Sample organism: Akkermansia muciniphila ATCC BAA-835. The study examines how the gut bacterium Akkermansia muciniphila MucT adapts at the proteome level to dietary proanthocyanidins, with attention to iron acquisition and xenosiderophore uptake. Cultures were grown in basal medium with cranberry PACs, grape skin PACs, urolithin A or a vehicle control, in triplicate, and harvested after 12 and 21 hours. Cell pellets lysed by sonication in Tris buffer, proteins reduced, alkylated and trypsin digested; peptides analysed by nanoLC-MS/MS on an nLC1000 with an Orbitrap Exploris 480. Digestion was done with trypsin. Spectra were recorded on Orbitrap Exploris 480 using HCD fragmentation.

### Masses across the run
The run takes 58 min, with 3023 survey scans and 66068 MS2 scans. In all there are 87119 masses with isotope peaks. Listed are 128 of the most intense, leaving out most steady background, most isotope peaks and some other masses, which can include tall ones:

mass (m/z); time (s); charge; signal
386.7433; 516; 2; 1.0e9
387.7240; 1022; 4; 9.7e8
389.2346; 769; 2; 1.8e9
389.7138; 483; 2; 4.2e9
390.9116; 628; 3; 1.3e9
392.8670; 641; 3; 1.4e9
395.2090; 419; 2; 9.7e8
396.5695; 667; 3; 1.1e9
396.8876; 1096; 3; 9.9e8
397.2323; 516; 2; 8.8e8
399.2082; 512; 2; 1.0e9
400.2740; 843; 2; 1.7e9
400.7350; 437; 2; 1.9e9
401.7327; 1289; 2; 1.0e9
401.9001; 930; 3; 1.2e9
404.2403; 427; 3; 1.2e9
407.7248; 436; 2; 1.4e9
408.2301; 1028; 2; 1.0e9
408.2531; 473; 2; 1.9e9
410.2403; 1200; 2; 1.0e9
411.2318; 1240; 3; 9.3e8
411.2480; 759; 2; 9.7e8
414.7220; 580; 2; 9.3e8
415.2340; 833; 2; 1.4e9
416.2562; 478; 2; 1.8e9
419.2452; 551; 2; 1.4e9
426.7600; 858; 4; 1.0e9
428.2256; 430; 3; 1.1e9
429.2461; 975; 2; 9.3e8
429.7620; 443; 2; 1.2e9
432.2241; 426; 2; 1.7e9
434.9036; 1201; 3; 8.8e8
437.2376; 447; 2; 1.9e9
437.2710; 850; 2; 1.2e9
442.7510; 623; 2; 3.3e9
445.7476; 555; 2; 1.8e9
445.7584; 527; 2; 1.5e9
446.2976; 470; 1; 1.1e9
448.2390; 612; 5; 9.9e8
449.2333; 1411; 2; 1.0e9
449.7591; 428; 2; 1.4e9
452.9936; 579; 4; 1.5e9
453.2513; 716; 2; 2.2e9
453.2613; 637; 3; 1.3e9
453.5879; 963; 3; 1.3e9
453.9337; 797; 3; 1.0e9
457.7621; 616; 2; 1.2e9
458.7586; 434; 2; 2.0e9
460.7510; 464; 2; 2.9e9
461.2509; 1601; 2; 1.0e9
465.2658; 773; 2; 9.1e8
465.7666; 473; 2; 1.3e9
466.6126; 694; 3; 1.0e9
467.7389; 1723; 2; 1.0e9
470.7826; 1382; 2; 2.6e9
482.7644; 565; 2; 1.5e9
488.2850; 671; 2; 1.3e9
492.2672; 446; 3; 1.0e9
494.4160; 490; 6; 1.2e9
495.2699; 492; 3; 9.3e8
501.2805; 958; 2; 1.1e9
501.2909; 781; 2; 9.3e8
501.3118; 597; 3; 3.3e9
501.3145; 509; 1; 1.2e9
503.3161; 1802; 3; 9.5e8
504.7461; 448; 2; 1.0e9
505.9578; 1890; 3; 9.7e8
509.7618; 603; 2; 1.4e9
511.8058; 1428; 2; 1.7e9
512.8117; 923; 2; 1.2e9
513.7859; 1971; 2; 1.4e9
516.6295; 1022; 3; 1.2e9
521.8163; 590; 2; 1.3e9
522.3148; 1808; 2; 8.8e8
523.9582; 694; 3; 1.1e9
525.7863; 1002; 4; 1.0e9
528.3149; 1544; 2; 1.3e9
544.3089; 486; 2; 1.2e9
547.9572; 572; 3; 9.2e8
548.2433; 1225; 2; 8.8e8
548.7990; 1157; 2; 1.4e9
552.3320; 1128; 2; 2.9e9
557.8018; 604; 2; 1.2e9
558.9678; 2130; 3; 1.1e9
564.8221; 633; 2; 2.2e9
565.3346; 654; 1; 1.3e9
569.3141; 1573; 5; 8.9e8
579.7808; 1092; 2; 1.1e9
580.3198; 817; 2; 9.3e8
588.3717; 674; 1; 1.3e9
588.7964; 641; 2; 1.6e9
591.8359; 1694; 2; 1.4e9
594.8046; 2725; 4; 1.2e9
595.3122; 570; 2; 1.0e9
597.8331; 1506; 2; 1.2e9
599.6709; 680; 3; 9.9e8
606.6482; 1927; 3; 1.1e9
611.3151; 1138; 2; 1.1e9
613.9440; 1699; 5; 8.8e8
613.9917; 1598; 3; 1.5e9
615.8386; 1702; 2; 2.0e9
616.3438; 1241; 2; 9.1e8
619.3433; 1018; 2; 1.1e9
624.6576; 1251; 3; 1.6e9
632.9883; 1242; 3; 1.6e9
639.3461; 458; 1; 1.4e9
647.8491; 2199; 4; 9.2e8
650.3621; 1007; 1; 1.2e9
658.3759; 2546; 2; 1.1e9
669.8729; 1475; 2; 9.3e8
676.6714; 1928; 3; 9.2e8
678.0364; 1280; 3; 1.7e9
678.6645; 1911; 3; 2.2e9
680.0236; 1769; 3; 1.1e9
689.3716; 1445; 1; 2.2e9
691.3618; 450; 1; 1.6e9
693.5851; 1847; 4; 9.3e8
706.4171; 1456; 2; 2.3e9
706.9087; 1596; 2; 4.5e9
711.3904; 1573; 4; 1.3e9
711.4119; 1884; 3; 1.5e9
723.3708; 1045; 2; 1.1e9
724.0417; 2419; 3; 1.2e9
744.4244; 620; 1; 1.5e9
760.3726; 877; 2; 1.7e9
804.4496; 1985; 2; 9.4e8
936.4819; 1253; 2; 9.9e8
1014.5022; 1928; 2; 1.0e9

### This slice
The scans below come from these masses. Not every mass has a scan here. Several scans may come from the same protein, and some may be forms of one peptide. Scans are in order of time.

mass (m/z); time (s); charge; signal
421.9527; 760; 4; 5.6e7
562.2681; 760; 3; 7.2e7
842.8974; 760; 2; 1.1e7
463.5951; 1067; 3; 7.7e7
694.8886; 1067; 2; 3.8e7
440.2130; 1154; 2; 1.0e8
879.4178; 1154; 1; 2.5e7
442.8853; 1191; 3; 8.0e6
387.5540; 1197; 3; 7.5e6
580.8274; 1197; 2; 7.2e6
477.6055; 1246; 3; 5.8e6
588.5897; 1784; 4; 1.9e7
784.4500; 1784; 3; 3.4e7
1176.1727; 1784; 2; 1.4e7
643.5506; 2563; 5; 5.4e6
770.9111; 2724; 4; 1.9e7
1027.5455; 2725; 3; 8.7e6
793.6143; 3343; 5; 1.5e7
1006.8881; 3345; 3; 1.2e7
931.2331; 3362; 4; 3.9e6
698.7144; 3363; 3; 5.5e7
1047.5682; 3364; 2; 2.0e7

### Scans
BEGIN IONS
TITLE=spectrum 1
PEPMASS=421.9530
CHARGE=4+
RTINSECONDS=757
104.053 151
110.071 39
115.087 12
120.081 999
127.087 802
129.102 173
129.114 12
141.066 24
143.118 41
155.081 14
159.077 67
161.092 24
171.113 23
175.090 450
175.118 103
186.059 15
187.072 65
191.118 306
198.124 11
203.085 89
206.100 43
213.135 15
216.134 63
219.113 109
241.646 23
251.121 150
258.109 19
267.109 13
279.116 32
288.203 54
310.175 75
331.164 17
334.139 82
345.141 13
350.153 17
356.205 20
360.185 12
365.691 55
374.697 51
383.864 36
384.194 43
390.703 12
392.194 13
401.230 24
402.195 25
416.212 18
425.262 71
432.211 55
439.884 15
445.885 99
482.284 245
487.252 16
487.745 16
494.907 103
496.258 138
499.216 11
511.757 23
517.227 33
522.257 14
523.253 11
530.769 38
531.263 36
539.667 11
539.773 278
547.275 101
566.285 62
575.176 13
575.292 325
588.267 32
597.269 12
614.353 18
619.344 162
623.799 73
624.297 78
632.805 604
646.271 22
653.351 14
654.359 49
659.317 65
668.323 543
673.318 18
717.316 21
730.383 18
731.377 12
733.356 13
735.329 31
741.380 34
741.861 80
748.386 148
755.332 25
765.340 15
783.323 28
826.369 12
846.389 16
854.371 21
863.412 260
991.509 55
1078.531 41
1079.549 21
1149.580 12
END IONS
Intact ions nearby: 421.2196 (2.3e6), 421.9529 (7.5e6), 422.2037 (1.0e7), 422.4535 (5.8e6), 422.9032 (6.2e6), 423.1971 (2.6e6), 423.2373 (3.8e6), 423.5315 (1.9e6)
What each peak is: y1 = 175.118 | y2 = 288.203 | y3 = 425.262 | y3^2 = 213.135 | y4 = 482.284 | y4^2 = 241.646 | y5 = 619.344 | y5^2 = 310.175 | y6 = 748.386 | y6^2 = 374.697 | y7 = 863.412 | y7^2 = 432.211 | y8 = 991.509 | y8^2 = 496.258 | y9 = 1078.531 | y9^2 = 539.773 | y9^3 = 360.185 | y10 = 1149.580 | y10^2 = 575.292 | y10^3 = 383.864 | y11^2 = 632.805 | y12^2 = 668.323 | y12^3 = 445.885 | y13^2 = 741.861 | y13^3 = 494.907 | b2 = 203.085 | b3 = 350.153 | y6-H2O^2 = 365.691 | y7-NH3 = 846.389 | y8-H2O^2 = 487.252 | y8-NH3^2 = 487.745 | y9-H2O^2 = 530.769 | y9-NH3^2 = 531.263 | y10-H2O^2 = 566.285 | y11-H2O^2 = 623.799 | y11-NH3^2 = 624.297 | y12-H2O^2 = 659.317 | a2 = 175.090 | internal-AS-H2O = 141.066 | internal-AS = 159.077 | internal-AD = 187.072 | internal-FA-CO = 191.118 | internal-SK-H2O = 198.124 | internal-SK = 216.134 | internal-FA = 219.113 | internal-MF-CO = 251.121 | internal-ADA = 258.109 | internal-EH = 267.109 | internal-MF = 279.116 | internal-SKD = 331.164 | internal-FAD = 334.139 | internal-ADAS = 345.141 | internal-DASK = 402.195 | imm. M = 104.053 | imm. H = 110.071 | imm. F = 120.081 | imm. R = 129.114
Top hit: AMFADASKDEHGHLR (almost certain)

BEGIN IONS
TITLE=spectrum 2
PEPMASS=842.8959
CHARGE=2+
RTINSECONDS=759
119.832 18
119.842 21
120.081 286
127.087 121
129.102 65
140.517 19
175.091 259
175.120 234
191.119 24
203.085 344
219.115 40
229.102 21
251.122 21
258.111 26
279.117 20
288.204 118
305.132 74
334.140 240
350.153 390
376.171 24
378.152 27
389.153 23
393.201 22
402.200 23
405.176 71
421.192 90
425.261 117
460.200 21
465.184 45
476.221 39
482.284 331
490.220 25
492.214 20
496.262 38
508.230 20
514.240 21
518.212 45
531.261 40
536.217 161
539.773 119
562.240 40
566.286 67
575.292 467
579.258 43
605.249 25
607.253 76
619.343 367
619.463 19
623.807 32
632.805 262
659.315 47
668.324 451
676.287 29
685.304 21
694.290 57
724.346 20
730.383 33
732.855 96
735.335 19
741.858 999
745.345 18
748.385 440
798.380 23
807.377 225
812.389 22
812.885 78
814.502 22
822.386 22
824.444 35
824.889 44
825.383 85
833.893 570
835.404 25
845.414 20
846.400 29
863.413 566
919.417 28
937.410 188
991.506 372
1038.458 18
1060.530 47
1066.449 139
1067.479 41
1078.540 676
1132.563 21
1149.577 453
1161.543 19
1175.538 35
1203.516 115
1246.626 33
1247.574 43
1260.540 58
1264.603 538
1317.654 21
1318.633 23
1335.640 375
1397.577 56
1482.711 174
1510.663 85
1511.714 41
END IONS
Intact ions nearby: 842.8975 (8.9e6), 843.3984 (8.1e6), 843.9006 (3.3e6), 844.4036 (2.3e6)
The same neutral mass as scan 1, in a different charge state and at about the same time. Shared peaks include scan 1's y8^2, y9, y9^2, y10, y10^2, y11^2, y12^2 and y13^2.
What each peak is: y1 = 175.120 | y2 = 288.204 | y3 = 425.261 | y4 = 482.284 | y5 = 619.343 | y6 = 748.385 | y7 = 863.413 | y8 = 991.506 | y8^2 = 496.262 | y9 = 1078.540 | y9^2 = 539.773 | y10 = 1149.577 | y10^2 = 575.292 | y11 = 1264.603 | y11^2 = 632.805 | y12 = 1335.640 | y12^2 = 668.324 | y13 = 1482.711 | y13^2 = 741.858 | y14^2 = 807.377 | b2 = 203.085 | b3 = 350.153 | b4 = 421.192 | b5 = 536.217 | b6 = 607.253 | b7 = 694.290 | b8 = 822.386 | b9 = 937.410 | b10 = 1066.449 | b11 = 1203.516 | b12 = 1260.540 | b14 = 1510.663 | y9-H2O = 1060.530 | y9-NH3^2 = 531.261 | y10-H2O^2 = 566.286 | y11-NH3 = 1247.574 | y12-H2O^2 = 659.315 | y13-H2O^2 = 732.855 | y14-H2O^2 = 798.380 | b5-H2O = 518.212 | b9-H2O^2 = 460.200 | a2 = 175.091 | a6 = 579.258 | a10 = 1038.458 | precursor-H2O^2 = 833.893 | internal-FA-CO = 191.119 | internal-FA = 219.115 | internal-MF-CO = 251.122 | internal-ADA = 258.111 | internal-MF = 279.117 | internal-FAD = 334.140 | internal-DASK = 402.200 | internal-FADA = 405.176 | internal-MFAD = 465.184 | imm. F = 120.081
Top hit: AMFADASKDEHGHLR (almost certain)

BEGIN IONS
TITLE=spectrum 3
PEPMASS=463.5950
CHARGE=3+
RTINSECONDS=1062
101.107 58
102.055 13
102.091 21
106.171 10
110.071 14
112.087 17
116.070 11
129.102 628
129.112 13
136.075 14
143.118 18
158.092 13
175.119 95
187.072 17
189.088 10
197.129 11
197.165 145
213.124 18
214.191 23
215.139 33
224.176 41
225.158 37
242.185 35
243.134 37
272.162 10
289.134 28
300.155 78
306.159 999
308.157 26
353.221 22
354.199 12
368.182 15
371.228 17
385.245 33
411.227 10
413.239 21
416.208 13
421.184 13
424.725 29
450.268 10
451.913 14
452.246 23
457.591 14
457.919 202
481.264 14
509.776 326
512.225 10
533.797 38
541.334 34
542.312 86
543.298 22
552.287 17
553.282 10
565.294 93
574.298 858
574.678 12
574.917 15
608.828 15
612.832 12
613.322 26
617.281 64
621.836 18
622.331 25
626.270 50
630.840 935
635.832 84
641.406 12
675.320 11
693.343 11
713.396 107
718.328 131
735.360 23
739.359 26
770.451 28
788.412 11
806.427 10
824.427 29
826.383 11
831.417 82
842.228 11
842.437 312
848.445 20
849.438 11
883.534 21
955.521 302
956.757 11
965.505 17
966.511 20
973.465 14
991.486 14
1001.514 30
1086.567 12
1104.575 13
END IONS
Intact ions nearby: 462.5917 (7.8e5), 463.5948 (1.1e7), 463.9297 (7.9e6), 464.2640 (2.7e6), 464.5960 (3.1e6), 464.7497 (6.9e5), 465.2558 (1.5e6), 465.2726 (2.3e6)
What each peak is: y1 = 175.119 | y2 = 306.159 | y3 = 421.184 | y6 = 735.360 | y6^2 = 368.182 | y7 = 848.445 | y7^2 = 424.725 | y8^2 = 481.264 | y9^2 = 509.776 | y10^2 = 574.298 | y11^2 = 630.840 | b2 = 242.185 | b3 = 371.228 | b5 = 541.334 | b10^2 = 542.312 | y1-NH3 = 158.092 | y2-NH3 = 289.134 | y5-NH3 = 617.281 | y6-NH3 = 718.328 | y7-NH3 = 831.417 | y7-NH3^2 = 416.208 | y9-NH3 = 1001.514 | y10-H2O^2 = 565.294 | y11-H2O^2 = 621.836 | y11-NH3^2 = 622.331 | b2-H2O = 224.176 | b2-NH3 = 225.158 | b3-H2O = 353.221 | b3-NH3 = 354.199 | b4-NH3 = 411.227 | b10-NH3^2 = 533.797 | a1 = 101.107 | a2 = 214.191 | precursor-H2O^3 = 457.591 | precursor-NH3^3 = 457.919 | internal-EG = 187.072 | internal-IT-H2O = 197.129 | internal-IT = 215.139 | internal-LE = 243.134 | internal-ITG = 272.162 | internal-LEG = 300.155 | internal-GIIT = 385.245 | internal-LEGI = 413.239 | imm. E = 102.055 | imm. R-NH3 = 112.087 | imm. R = 129.112
Top hit: KLEGIITGRDMR (almost certain)

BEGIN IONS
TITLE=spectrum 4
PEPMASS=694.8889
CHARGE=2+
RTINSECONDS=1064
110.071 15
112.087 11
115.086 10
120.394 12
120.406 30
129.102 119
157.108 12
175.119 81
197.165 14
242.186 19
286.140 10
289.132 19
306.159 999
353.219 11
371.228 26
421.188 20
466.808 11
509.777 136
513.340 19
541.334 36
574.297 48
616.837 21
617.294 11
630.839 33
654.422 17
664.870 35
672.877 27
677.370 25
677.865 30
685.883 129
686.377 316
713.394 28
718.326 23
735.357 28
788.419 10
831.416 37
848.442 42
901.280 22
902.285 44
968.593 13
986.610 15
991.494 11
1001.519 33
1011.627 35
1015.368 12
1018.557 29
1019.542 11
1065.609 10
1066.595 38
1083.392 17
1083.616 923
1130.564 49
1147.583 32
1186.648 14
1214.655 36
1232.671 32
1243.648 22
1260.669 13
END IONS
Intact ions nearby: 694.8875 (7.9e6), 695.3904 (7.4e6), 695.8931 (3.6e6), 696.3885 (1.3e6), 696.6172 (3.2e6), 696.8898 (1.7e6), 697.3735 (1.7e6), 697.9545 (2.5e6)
Same neutral mass as scan 3, in a different charge state and at about the same time. Recurring here: that scan's y1, y2, y3, y6, y7, y9^2, y10^2 and y11^2.
What each peak is: y1 = 175.119 | y2 = 306.159 | y3 = 421.188 | y6 = 735.357 | y7 = 848.442 | y9^2 = 509.777 | y10 = 1147.583 | y10^2 = 574.297 | y11 = 1260.669 | y11^2 = 630.839 | b2 = 242.186 | b3 = 371.228 | b5 = 541.334 | b6 = 654.422 | b9 = 968.593 | b10 = 1083.616 | b11 = 1214.655 | y1-H2O = 157.108 | y2-NH3 = 289.132 | y6-NH3 = 718.326 | y7-NH3 = 831.416 | y9-NH3 = 1001.519 | y10-NH3 = 1130.564 | y11-NH3 = 1243.648 | b3-H2O = 353.219 | b10-H2O = 1065.609 | b10-NH3 = 1066.595 | a5 = 513.340 | precursor-H2O^2 = 685.883 | precursor-NH3^2 = 686.377 | imm. R-NH3 = 112.087
Top hit: KLEGIITGRDMR (almost certain)

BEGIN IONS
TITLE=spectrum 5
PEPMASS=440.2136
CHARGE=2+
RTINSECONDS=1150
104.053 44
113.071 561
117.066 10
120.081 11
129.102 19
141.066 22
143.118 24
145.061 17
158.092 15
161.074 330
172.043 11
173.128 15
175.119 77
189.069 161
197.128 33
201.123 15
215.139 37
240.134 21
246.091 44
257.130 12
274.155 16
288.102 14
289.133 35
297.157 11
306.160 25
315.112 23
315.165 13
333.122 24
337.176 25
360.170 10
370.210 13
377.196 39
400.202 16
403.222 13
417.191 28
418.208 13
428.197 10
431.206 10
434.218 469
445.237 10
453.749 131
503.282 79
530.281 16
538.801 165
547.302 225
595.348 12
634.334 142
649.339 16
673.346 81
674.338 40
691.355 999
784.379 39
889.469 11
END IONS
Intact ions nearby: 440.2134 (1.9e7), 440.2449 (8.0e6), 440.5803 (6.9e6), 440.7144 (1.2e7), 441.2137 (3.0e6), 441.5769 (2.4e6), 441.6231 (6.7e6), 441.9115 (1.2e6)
What each peak is: y1 = 175.119 | y2 = 306.160 | y3 = 377.196 | y4 = 434.218 | y5 = 547.302 | y5^2 = 274.155 | y6 = 634.334 | y7 = 691.355 | b2 = 189.069 | b3 = 246.091 | b4 = 333.122 | y1-NH3 = 158.092 | y2-NH3 = 289.133 | y3-NH3 = 360.170 | y4-NH3 = 417.191 | y5-NH3 = 530.281 | y7-H2O = 673.346 | y7-H2O^2 = 337.176 | b4-H2O = 315.112 | b5-H2O = 428.197 | a2 = 161.074 | precursor-H2O^2 = 431.206 | internal-GS-CO = 117.066 | internal-GS = 145.061 | internal-SL-CO = 173.128 | internal-SL = 201.123 | internal-GSLG = 315.165 | imm. M = 104.053
Top hit: GMGSLGAMR (almost certain)

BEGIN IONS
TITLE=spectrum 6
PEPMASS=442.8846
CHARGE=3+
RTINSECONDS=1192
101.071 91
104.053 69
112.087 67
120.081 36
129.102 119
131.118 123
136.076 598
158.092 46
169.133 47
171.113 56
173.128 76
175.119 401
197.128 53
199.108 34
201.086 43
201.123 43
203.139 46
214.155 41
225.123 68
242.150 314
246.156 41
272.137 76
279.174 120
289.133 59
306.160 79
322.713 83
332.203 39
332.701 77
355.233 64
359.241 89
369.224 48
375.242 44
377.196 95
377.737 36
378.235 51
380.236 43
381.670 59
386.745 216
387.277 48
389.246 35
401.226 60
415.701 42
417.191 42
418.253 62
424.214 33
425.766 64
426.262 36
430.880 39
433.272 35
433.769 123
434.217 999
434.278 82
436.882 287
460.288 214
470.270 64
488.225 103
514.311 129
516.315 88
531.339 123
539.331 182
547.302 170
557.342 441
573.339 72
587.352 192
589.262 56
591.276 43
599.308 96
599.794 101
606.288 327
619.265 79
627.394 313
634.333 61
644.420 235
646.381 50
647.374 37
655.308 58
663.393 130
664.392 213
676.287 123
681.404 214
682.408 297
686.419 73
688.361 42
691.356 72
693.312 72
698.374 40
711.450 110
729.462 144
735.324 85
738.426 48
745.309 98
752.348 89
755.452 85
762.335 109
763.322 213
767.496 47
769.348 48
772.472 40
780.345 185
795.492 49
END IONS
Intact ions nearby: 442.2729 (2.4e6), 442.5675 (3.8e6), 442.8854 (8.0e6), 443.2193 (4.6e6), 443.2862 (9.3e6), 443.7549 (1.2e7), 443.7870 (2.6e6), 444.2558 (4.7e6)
Against scan 5, the neutral mass is about 447.22 Da heavier. Recurring here: scan 5's y1, y2, y3, y4, y5, y6 and y7. Shifted by that mass: scan 5's b3 to 693.312 (b6 here), b4 to 780.345 (b7 here).
What each peak is: y1 = 175.119 | y2 = 306.160 | y3 = 377.196 | y4 = 434.217 | y5 = 547.302 | y6 = 634.333 | y7 = 691.356 | y11^2 = 599.794 | b6 = 693.312 | b7 = 780.345 | y1-NH3 = 158.092 | y2-NH3 = 289.133 | y4-NH3 = 417.191 | y11-NH3^2 = 591.276 | b4-NH3 = 488.225 | b5-NH3 = 619.265 | b6-NH3 = 676.287 | b7-H2O = 762.335 | b7-NH3 = 763.322 | b7-H2O^2 = 381.670 | a1 = 101.071 | a7 = 752.348 | precursor-H2O^3 = 436.882 | internal-LGA = 242.150 | imm. M = 104.053 | imm. R-NH3 = 112.087 | imm. Y = 136.076
Top hit: QYRGMGSLGAMR (almost certain)
Likely co-fragmented peptide: KSFQDYPTIAR, charge 3, m/z 442.57; its peaks: y2 = 246.156 | y3 = 359.241 | y4 = 460.288 | y5 = 557.342 | b5 = 606.288 | b6 = 769.348

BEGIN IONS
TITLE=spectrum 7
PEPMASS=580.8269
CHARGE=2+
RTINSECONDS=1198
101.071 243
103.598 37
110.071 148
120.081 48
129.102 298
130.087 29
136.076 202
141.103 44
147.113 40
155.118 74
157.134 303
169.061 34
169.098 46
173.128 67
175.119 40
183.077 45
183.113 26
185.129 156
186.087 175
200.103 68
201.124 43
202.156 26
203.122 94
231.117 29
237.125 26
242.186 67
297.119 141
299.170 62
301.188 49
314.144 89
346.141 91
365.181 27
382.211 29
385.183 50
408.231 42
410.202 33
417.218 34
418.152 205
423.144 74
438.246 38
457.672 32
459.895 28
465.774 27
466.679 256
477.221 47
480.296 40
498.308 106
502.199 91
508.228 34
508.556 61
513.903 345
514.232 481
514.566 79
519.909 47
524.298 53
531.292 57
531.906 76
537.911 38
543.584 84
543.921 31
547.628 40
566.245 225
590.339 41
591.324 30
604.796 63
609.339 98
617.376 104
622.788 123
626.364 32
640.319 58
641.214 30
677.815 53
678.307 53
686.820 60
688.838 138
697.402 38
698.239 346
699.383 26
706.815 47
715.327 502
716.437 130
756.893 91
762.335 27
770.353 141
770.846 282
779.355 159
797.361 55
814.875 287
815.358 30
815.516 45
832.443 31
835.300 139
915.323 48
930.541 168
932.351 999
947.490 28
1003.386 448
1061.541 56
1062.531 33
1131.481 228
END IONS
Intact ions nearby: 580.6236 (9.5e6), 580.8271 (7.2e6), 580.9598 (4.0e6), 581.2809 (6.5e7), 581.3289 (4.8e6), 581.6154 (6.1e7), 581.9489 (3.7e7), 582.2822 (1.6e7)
What each peak is: y1 = 147.113 | y5 = 617.376 | y6 = 716.437 | y7 = 815.516 | y8 = 930.541 | y8^2 = 465.774 | y9^2 = 531.292 | b2 = 231.117 | b3 = 346.141 | y1-H2O = 129.102 | y1-NH3 = 130.087 | a2 = 203.122
Top hit: VMDVVSNLRK (highly likely)

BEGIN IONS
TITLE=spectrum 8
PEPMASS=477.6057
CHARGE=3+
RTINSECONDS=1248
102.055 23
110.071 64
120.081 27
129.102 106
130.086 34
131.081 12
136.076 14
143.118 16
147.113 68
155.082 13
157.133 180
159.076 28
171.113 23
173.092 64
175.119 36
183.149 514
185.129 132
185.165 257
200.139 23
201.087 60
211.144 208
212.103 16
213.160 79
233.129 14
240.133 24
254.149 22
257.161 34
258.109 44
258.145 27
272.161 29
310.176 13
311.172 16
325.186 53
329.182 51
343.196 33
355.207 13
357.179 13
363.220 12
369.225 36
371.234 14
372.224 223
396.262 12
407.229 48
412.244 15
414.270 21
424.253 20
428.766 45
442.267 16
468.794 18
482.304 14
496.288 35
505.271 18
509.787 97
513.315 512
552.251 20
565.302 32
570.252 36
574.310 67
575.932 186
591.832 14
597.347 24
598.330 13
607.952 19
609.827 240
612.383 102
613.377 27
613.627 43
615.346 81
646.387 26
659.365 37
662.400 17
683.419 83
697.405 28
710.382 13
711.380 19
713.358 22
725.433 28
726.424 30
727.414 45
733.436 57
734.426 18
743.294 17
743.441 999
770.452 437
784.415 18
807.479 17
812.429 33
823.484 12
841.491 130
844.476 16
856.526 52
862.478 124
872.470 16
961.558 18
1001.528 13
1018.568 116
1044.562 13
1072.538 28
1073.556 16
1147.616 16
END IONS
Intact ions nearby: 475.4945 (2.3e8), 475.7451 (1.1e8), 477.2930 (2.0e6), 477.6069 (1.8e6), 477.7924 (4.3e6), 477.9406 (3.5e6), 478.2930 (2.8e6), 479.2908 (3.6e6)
What each peak is: y1 = 147.113 | y2 = 310.176 | y3 = 407.229 | y5 = 662.400 | y6 = 733.436 | y7 = 862.478 | y9 = 1018.568 | y9^2 = 509.787 | y10 = 1147.616 | y10^2 = 574.310 | y11^2 = 609.827 | y12^2 = 659.365 | b2 = 213.160 | y1-H2O = 129.102 | y1-NH3 = 130.086 | y7-H2O = 844.476 | y10-H2O^2 = 565.302 | a2 = 185.165 | imm. E = 102.055 | imm. Y = 136.076
Top hit: LVAEGVEARVPYK (almost certain)
Likely co-fragmented peptide: LASAVPQLR, charge 2, m/z 477.79; its peaks: y1 = 175.119 | b2 = 185.129 | b3 = 272.161 | b4 = 343.196 | b5 = 442.267 | y4 = 513.315 | y5 = 612.383 | y6 = 683.419 | y7 = 770.452 | y8 = 841.491

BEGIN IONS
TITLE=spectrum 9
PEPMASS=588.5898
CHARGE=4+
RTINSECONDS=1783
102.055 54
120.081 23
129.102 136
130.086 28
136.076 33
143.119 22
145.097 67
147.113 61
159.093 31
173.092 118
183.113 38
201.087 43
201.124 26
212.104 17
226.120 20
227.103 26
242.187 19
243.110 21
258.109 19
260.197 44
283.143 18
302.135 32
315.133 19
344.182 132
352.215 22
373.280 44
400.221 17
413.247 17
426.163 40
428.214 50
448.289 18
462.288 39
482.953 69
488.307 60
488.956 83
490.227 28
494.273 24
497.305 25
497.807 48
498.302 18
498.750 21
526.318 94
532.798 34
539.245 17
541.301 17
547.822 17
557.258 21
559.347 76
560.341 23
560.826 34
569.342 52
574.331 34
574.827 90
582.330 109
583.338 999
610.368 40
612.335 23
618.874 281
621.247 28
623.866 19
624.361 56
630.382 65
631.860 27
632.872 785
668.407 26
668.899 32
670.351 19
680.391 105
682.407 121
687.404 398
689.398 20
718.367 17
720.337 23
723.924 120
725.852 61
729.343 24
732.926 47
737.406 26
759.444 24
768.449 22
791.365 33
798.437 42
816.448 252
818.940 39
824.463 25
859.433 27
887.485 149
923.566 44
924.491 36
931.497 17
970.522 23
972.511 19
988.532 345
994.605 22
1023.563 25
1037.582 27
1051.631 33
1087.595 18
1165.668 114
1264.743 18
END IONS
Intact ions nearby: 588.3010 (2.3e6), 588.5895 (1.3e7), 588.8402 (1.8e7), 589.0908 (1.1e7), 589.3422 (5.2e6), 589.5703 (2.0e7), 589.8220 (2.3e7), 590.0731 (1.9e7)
What each peak is: y1 = 147.113 | y2 = 260.197 | y3 = 373.280 | y4 = 488.307 | y5 = 559.347 | y6 = 630.382 | y7 = 687.404 | y8 = 816.448 | y9 = 887.485 | y10 = 988.532 | y11 = 1087.595 | b2 = 242.187 | b8 = 923.566 | b8^2 = 462.288 | b9 = 994.605 | b9^2 = 497.807 | b10 = 1051.631 | b10^2 = 526.318 | b11 = 1165.668 | b11^2 = 583.338 | b12 = 1264.743 | b12^2 = 632.872 | b13^2 = 682.407 | b14^2 = 732.926 | b14^3 = 488.956 | b15^2 = 768.449 | y1-H2O = 129.102 | y1-NH3 = 130.086 | y8-H2O = 798.437 | y10-H2O = 970.522 | b11-H2O^2 = 574.331 | b11-NH3^2 = 574.827 | b12-H2O^2 = 623.866 | b12-NH3^2 = 624.361 | b14-H2O^2 = 723.924 | b15-H2O^2 = 759.444 | b16-NH3^2 = 824.463 | internal-TA-CO = 145.097 | internal-TA = 173.092 | internal-VT-H2O = 183.113 | internal-AE = 201.087 | internal-VT = 201.124 | internal-AGN = 243.110 | internal-AEG = 258.109 | internal-TAE = 302.135 | internal-GAAD = 315.133 | imm. E = 102.055
Top hit: KLTDRPIVAGNVVTAEGAADLIK (almost certain)

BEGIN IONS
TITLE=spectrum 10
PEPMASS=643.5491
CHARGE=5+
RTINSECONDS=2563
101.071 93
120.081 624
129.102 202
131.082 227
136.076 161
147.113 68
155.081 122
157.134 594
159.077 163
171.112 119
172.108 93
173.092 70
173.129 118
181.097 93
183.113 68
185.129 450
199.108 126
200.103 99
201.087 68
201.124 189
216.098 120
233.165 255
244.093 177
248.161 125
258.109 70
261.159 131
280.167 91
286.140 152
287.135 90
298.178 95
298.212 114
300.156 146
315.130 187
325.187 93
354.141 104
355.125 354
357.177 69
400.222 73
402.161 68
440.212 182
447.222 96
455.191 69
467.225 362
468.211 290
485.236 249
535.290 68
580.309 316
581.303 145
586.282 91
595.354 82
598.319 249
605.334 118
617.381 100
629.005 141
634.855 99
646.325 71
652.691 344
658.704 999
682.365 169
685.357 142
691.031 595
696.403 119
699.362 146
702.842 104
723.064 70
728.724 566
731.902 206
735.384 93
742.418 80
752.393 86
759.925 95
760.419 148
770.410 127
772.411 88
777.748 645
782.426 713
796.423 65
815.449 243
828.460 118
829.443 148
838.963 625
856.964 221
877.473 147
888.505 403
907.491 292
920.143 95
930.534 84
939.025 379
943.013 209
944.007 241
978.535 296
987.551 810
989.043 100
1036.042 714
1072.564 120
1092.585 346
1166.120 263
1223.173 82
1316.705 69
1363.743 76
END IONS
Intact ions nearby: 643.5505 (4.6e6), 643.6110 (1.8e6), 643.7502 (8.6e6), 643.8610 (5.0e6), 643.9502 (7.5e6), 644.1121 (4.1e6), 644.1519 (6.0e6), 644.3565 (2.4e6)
Compared with scan 7, the neutral mass is about 2053.07 Da heavier. Recurring here: scan 7's y1, y5 and y8.
What each peak is: y1 = 147.113 | y5 = 617.381 | y8 = 930.534 | y13^2 = 759.925 | y14^2 = 828.460 | y15^2 = 856.964 | y16^2 = 907.491 | y16^3 = 605.334 | y17^2 = 943.013 | y17^3 = 629.005 | y18^2 = 978.535 | y18^3 = 652.691 | y19^2 = 1036.042 | y19^3 = 691.031 | y20^2 = 1092.585 | y20^3 = 728.724 | y21^2 = 1166.120 | y21^3 = 777.748 | y22^3 = 815.449 | y24^3 = 877.473 | y26^3 = 920.143 | b2 = 185.129 | b3 = 298.212 | b8 = 699.362 | b9 = 770.410 | b21^3 = 685.357 | y1-H2O = 129.102 | b9-H2O = 752.393 | a2 = 157.134 | internal-SAG = 216.098 | internal-GAD = 244.093 | internal-ADA = 258.109 | internal-SAGA = 287.135 | internal-DAL = 300.156 | internal-AGAD = 315.130 | internal-VVSN = 400.222 | internal-DALF = 447.222 | imm. F = 120.081
Top hit: ALISAGADALFIDAATGHTTRVMDVVSNLRK (almost certain)
Likely co-fragmented peptide: QAGDLLPTVITVYKDKSFSFITK, charge 4, m/z 643.61; its peaks: b2 = 200.103 | y2 = 248.161 | b5 = 485.236 | b6 = 598.319 | y6 = 742.418 | b8 = 796.423 | y7 = 829.443 | y9 = 1072.564

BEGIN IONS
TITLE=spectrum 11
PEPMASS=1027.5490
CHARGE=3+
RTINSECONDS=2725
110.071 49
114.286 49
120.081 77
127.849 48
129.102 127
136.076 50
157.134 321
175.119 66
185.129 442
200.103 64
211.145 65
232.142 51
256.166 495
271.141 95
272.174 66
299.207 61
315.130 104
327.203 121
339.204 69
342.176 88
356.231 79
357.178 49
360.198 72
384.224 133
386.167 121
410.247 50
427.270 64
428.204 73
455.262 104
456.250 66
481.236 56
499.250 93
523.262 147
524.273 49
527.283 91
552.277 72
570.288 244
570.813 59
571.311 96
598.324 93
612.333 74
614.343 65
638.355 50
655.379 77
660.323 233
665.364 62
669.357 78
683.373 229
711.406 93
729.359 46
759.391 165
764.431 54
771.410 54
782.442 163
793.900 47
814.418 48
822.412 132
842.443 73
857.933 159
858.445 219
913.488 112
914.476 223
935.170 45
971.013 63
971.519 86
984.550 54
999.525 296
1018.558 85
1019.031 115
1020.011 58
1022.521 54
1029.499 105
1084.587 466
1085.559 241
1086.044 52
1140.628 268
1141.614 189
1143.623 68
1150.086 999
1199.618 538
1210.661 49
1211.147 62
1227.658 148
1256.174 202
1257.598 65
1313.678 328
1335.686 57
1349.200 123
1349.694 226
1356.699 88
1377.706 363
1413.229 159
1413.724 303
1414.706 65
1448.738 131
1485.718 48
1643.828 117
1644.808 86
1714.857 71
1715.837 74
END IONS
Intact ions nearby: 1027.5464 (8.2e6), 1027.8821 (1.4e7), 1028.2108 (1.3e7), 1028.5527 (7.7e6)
What each peak is: y1 = 175.119 | y2 = 232.142 | y3 = 360.198 | y4 = 523.262 | y5 = 660.323 | y6 = 759.391 | y7 = 858.445 | y10^2 = 570.813 | y11 = 1227.658 | y11^2 = 614.343 | y12 = 1356.699 | y13 = 1485.718 | y14^2 = 793.900 | y15 = 1643.828 | y15^2 = 822.412 | y16 = 1714.857 | y16^2 = 857.933 | y17^2 = 914.476 | y18^2 = 971.013 | y19^2 = 999.525 | y21^2 = 1084.587 | y22^2 = 1150.086 | y23^2 = 1199.618 | y24^2 = 1256.174 | y25^2 = 1313.678 | y26^2 = 1349.200 | y27^2 = 1377.706 | y28^2 = 1413.229 | y29^2 = 1448.738 | b2 = 185.129 | b3 = 256.166 | b4 = 327.203 | b5 = 384.224 | b6 = 455.262 | b7 = 570.288 | b8 = 683.373 | b9 = 782.442 | b10 = 913.488 | b13 = 1140.628 | b26^2 = 1211.147 | y20-H2O^2 = 1019.031 | b7-H2O = 552.277 | b8-H2O = 665.364 | b9-H2O = 764.431 | a2 = 157.134 | a4 = 299.207 | a5 = 356.231 | a8 = 655.379 | internal-AAG = 200.103 | internal-AAGA = 271.141 | internal-AGAD = 315.130 | internal-GADL = 357.178 | imm. H = 110.071 | imm. Y = 136.076 | y18^2 13C = 971.519 | y26^2 13C = 1349.694 | y28^2 13C = 1413.724
Top hit: ALAAGADLVMLGGLLAGTEESPGKVVHYQGR (almost certain)

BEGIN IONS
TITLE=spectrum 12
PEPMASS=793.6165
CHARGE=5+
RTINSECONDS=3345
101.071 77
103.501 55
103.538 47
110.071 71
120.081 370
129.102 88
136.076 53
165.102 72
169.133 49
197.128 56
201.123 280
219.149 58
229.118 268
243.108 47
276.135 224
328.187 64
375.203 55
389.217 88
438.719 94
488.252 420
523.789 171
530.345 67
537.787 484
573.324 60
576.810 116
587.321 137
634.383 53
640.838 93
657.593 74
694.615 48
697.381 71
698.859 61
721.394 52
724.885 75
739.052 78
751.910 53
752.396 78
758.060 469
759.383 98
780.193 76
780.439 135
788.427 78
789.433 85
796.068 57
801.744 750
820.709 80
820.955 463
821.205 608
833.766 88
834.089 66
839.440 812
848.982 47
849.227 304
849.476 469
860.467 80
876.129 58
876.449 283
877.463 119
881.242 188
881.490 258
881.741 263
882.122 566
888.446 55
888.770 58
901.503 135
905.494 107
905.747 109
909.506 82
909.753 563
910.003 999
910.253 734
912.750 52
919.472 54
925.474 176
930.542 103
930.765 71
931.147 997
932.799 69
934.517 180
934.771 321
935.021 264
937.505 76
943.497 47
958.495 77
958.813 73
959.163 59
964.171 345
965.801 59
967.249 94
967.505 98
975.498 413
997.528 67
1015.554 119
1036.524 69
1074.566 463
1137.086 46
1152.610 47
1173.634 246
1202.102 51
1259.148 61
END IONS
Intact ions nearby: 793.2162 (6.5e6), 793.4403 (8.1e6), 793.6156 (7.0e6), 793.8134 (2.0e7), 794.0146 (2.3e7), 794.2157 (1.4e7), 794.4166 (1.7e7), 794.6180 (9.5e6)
What each peak is: y4 = 530.345 | y6 = 788.427 | y7 = 901.503 | y8 = 1015.554 | y9 = 1152.610 | y9^2 = 576.810 | y11^2 = 640.838 | y12^2 = 697.381 | y20^3 = 739.052 | y21^3 = 758.060 | y22^2 = 1202.102 | y22^3 = 801.744 | y23^3 = 839.440 | y24^3 = 882.122 | y25^3 = 931.147 | y26^3 = 964.171 | b2 = 197.128 | b7 = 789.433 | b8 = 860.467 | b9 = 975.498 | b9^2 = 488.252 | b10 = 1074.566 | b10^2 = 537.787 | b11 = 1173.634 | b11^2 = 587.321 | b13^2 = 724.885 | y1-H2O = 129.102 | a2 = 169.133 | internal-FQ = 276.135 | internal-VFQ = 375.203 | internal-PYK = 389.217 | imm. Q = 101.071 | imm. H = 110.071 | imm. F = 120.081 | imm. Y = 136.076
Top hit: VPYKGMLADVVFQLMGGLRSGMGYLGAHNLEELRNK (almost certain)

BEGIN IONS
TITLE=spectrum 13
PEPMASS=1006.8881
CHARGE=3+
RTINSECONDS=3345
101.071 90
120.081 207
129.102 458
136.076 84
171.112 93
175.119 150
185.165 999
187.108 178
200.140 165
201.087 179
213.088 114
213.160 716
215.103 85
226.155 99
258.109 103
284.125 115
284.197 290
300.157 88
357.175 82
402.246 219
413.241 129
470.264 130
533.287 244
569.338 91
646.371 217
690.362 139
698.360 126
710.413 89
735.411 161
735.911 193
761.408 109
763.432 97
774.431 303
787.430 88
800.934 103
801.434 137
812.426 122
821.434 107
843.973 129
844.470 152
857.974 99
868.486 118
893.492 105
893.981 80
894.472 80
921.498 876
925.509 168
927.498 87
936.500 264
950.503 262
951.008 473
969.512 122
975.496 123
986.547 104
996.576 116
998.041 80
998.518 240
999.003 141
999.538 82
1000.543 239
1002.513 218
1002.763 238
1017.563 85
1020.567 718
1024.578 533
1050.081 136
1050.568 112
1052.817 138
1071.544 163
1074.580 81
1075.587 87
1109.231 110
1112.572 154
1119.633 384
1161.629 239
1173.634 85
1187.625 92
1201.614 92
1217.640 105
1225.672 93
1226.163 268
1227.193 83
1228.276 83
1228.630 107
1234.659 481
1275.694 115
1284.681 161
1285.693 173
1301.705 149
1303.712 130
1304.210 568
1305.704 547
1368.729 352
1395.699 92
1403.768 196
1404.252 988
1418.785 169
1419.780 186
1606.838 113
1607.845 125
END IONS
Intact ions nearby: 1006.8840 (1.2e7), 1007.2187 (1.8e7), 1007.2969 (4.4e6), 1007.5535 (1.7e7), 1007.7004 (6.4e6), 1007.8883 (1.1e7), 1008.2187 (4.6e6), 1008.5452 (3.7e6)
What each peak is: y1 = 175.119 | y4 = 402.246 | y5 = 533.287 | y6 = 646.371 | y7 = 774.431 | y8 = 921.498 | y9 = 1020.567 | y10 = 1119.633 | y11 = 1234.659 | y12 = 1305.704 | y13 = 1418.785 | y15 = 1606.838 | y18^2 = 998.041 | y22^2 = 1225.672 | y24^2 = 1303.712 | b2 = 213.160 | b3 = 284.197 | b4 = 413.241 | b5 = 470.264 | b6 = 569.338 | b9 = 925.509 | b10 = 1024.578 | b12 = 1284.681 | b14^2 = 735.411 | b15^2 = 800.934 | b18^2 = 950.503 | y11-NH3 = 1217.640 | a2 = 185.165 | internal-VA = 171.112 | internal-DV-CO = 187.108 | internal-AE = 201.087 | internal-DV = 215.103 | internal-AEG = 258.109 | internal-VAE = 300.157 | internal-VAEG = 357.175 | internal-PYKGML = 690.362 | imm. Q = 101.071 | imm. F = 120.081 | imm. Y = 136.076 | b14^2 13C = 735.911 | b15^2 13C = 801.434 | b18^2 13C = 951.008 | y22^2 13C = 1226.163 | b12 13C = 1285.693 | y13 13C = 1419.780 | y15 13C = 1607.845
Top hit: LVAEGVEARVPYKGMLADVVFQLMGGLR (highly likely)

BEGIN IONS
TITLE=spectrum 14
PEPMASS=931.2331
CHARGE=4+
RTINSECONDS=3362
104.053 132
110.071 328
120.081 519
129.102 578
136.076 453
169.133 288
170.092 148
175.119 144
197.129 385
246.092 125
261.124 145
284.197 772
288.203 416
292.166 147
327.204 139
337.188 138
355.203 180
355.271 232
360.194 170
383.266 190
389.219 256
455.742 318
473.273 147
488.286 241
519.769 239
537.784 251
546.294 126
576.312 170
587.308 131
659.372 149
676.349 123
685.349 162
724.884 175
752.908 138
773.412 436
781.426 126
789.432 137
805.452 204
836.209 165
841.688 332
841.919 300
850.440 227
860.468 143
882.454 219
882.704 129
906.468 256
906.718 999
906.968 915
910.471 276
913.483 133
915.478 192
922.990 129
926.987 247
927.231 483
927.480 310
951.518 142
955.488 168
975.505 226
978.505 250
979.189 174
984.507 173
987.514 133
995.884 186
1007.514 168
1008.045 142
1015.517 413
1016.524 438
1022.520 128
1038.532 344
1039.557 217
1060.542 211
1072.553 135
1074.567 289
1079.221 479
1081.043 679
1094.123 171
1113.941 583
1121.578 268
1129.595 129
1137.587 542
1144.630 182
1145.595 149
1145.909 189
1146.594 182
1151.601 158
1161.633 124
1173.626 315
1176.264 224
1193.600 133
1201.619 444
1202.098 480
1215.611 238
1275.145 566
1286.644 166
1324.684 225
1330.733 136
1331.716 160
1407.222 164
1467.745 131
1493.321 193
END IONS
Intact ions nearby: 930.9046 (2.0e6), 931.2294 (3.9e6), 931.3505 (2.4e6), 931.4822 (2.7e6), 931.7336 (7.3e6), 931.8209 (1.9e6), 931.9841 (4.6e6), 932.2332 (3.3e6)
Relative to scan 12, the neutral mass is about 242.14 Da lighter. The peaks in common include scan 12's b2, b7, b8, b9, b10, b10^2, b11 and b13^2. Shifted by that mass: scan 12's y4 to 288.203 (y2 here), y6 to 546.294 (y4 here), y7 to 659.372 (y5 here), y8 to 773.412 (y6 here), y9 to 910.471 (y7 here).
What each peak is: y1 = 175.119 | y2 = 288.203 | y4 = 546.294 | y5 = 659.372 | y6 = 773.412 | y7 = 910.471 | y7^2 = 455.742 | y9 = 1038.532 | y9^2 = 519.769 | y10 = 1151.601 | y10^2 = 576.312 | y19^2 = 1015.517 | y20^2 = 1081.043 | y21^2 = 1137.587 | y22^2 = 1201.619 | y23^2 = 1275.145 | y23^3 = 850.440 | y24^2 = 1324.684 | y27^3 = 978.505 | y31^3 = 1121.578 | y33^4 = 906.468 | b2 = 197.129 | b3 = 360.194 | b4 = 488.286 | b6 = 676.349 | b7 = 789.432 | b8 = 860.468 | b9 = 975.505 | b10 = 1074.567 | b10^2 = 537.784 | b11 = 1173.626 | b13^2 = 724.884 | b14^2 = 781.426 | b18-H2O^2 = 951.518 | a2 = 169.133 | precursor-NH3^4 = 926.987 | internal-MGG = 246.092 | internal-PY = 261.124 | internal-YK = 292.166 | internal-PYK = 389.219 | imm. M = 104.053 | imm. H = 110.071 | imm. F = 120.081 | imm. Y = 136.076 | y33^4 13C = 906.718 | y33^4 13C2 = 906.968 | precursor-NH3^4 13C = 927.231 | precursor-NH3^4 13C2 = 927.480
Top hit: VPYKGMLADVVFQLMGGLRSGMGYLGAHNLEELR (almost certain)

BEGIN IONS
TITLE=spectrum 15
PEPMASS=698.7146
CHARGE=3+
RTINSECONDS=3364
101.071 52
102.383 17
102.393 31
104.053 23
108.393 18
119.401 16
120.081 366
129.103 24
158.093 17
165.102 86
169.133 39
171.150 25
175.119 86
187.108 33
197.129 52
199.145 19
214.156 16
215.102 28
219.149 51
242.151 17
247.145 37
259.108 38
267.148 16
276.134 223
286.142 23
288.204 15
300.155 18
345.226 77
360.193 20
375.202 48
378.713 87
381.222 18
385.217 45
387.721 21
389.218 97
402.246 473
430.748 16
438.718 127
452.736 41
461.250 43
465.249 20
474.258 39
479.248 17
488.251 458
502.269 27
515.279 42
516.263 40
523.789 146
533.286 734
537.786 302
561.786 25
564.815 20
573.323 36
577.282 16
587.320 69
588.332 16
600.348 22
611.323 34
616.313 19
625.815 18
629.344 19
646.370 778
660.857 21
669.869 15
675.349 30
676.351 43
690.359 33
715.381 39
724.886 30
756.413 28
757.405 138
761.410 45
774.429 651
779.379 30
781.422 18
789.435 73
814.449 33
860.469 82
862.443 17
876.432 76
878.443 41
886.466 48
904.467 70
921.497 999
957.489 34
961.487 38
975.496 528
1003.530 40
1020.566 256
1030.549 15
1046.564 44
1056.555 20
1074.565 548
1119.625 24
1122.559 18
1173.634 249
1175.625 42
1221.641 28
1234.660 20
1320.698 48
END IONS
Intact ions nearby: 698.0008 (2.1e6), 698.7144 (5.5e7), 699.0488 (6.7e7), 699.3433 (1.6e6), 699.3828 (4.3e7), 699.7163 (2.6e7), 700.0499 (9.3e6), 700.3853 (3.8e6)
Against scan 13, the neutral mass is about 924.52 Da lighter. Shared peaks include that scan's y4, y5, y6, y7, y8, y9, y10 and y11. Shifted by that mass, divided by the ion's charge: scan 13's b18^2 to 488.251 (b9^2 here).
What each peak is: y1 = 175.119 | y2 = 288.204 | y3 = 345.226 | y4 = 402.246 | y5 = 533.286 | y5^2 = 267.148 | y6 = 646.370 | y7 = 774.429 | y7^2 = 387.721 | y8 = 921.497 | y8^2 = 461.250 | y9 = 1020.566 | y10 = 1119.625 | y11 = 1234.660 | b2 = 197.129 | b3 = 360.193 | b6 = 676.351 | b7 = 789.435 | b8 = 860.469 | b9 = 975.496 | b9^2 = 488.251 | b10 = 1074.565 | b10^2 = 537.786 | b11 = 1173.634 | b11^2 = 587.320 | b12 = 1320.698 | b12^2 = 660.857 | b13^2 = 724.886 | b14^2 = 781.422 | y1-NH3 = 158.093 | y4-NH3 = 385.217 | y5-NH3 = 516.263 | y6-NH3 = 629.344 | y7-NH3 = 757.405 | y8-NH3 = 904.467 | y8-NH3^2 = 452.736 | y9-NH3 = 1003.530 | y9-NH3^2 = 502.269 | b9-H2O = 957.489 | b9-H2O^2 = 479.248 | b10-H2O = 1056.555 | a2 = 169.133 | a10 = 1046.564 | internal-VV-CO = 171.150 | internal-DV-CO = 187.108 | internal-VV = 199.145 | internal-QL-CO = 214.156 | internal-DV = 215.102 | internal-VF-CO = 219.149 | internal-QL = 242.151 | internal-VF = 247.145 | internal-FQ = 276.134 | internal-ADV = 286.142 | internal-LAD = 300.155 | internal-VFQ = 375.202 | internal-PYK = 389.218 | internal-PYKGM = 577.282 | imm. Q = 101.071 | imm. M = 104.053 | imm. F = 120.081
Top hit: VPYKGMLADVVFQLMGGLR (almost certain)

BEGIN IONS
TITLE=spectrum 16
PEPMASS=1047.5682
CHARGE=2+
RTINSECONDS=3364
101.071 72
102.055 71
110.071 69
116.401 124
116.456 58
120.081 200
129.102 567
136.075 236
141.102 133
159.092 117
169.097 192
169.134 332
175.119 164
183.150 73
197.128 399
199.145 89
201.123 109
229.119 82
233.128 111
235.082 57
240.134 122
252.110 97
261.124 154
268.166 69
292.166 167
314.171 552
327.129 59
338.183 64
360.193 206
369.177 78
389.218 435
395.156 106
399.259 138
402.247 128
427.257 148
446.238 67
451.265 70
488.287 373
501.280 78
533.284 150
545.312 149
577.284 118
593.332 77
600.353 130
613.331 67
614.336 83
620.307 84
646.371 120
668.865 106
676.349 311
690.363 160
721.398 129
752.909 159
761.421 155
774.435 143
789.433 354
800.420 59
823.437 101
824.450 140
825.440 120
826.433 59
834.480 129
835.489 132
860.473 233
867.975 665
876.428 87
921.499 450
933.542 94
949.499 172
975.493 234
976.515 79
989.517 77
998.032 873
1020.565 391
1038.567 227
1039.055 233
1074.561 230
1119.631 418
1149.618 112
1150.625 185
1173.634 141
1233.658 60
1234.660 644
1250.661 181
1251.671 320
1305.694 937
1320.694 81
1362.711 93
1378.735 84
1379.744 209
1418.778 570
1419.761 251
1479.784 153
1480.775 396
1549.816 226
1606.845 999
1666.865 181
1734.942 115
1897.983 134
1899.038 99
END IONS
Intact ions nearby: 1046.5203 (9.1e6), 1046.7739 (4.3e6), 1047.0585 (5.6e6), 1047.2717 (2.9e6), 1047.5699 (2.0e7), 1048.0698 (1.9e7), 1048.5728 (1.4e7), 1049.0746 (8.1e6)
The same neutral mass as scan 15, at another charge and at about the same time. Recurring here: scan 15's y4, y5, y6, y7, y8, y9, y10 and y11.
What each peak is: y1 = 175.119 | y4 = 402.247 | y5 = 533.284 | y6 = 646.371 | y7 = 774.435 | y8 = 921.499 | y9 = 1020.565 | y10 = 1119.631 | y11 = 1234.660 | y12 = 1305.694 | y13 = 1418.778 | y14 = 1549.816 | y15 = 1606.845 | y16 = 1734.942 | y16^2 = 867.975 | y17 = 1897.983 | y17^2 = 949.499 | y18^2 = 998.032 | b2 = 197.128 | b3 = 360.193 | b4 = 488.287 | b5 = 545.312 | b6 = 676.349 | b7 = 789.433 | b8 = 860.473 | b9 = 975.493 | b10 = 1074.561 | b11 = 1173.634 | b12 = 1320.694 | y18-NH3^2 = 989.517 | a2 = 169.134 | precursor-H2O^2 = 1038.567 | precursor-NH3^2 = 1039.055 | internal-VV = 199.145 | internal-PY-CO = 233.128 | internal-PY = 261.124 | internal-YK = 292.166 | internal-DVV = 314.171 | internal-PYK = 389.218 | internal-PYKG = 446.238 | internal-PYKGM = 577.284 | internal-PYKGML = 690.363 | imm. Q = 101.071 | imm. F = 120.081 | imm. Y = 136.075
Top hit: VPYKGMLADVVFQLMGGLR (almost certain)

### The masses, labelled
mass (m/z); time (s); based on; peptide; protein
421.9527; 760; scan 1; AMFADASKDEHGHLR; guaB
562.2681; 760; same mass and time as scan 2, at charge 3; AMFADASKDEHGHLR; guaB
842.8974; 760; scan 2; AMFADASKDEHGHLR; guaB
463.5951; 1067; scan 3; KLEGIITGRDMR; guaB
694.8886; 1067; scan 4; KLEGIITGRDMR; guaB
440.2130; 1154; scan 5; GMGSLGAMR; guaB
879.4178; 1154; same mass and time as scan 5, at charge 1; GMGSLGAMR; guaB
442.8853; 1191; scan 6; QYRGMGSLGAMR; guaB
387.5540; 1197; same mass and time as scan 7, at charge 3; VMDVVSNLRK; guaB
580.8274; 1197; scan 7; VMDVVSNLRK; guaB
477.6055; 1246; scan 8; LVAEGVEARVPYK; guaB
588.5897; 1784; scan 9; KLTDRPIVAGNVVTAEGAADLIK; guaB
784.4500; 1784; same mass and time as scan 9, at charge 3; KLTDRPIVAGNVVTAEGAADLIK; guaB
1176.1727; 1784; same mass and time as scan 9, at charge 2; KLTDRPIVAGNVVTAEGAADLIK; guaB
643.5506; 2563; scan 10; ALISAGADALFIDAATGHTTRVMDVVSNLRK; guaB
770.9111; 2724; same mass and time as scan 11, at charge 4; ALAAGADLVMLGGLLAGTEESPGKVVHYQGR; guaB
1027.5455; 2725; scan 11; ALAAGADLVMLGGLLAGTEESPGKVVHYQGR; guaB
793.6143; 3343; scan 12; VPYKGMLADVVFQLMGGLRSGMGYLGAHNLEELRNK; guaB
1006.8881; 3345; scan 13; LVAEGVEARVPYKGMLADVVFQLMGGLR; guaB
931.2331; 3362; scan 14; VPYKGMLADVVFQLMGGLRSGMGYLGAHNLEELR; guaB
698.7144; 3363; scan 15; VPYKGMLADVVFQLMGGLR; guaB
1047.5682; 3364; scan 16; VPYKGMLADVVFQLMGGLR; guaB

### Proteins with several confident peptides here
- Scans 1, 2, 3, 4, 5, 6, 7, 8, 9, 10, 11, 12, 13, 14, 15 and 16: 13 peptides of Inosine-5'-monophosphate dehydrogenase (guaB, B2UQ38). These scans cover residues 128-139, 205-219, 236-288, 349-379, 383-394 and 409-453 of its 483 residues.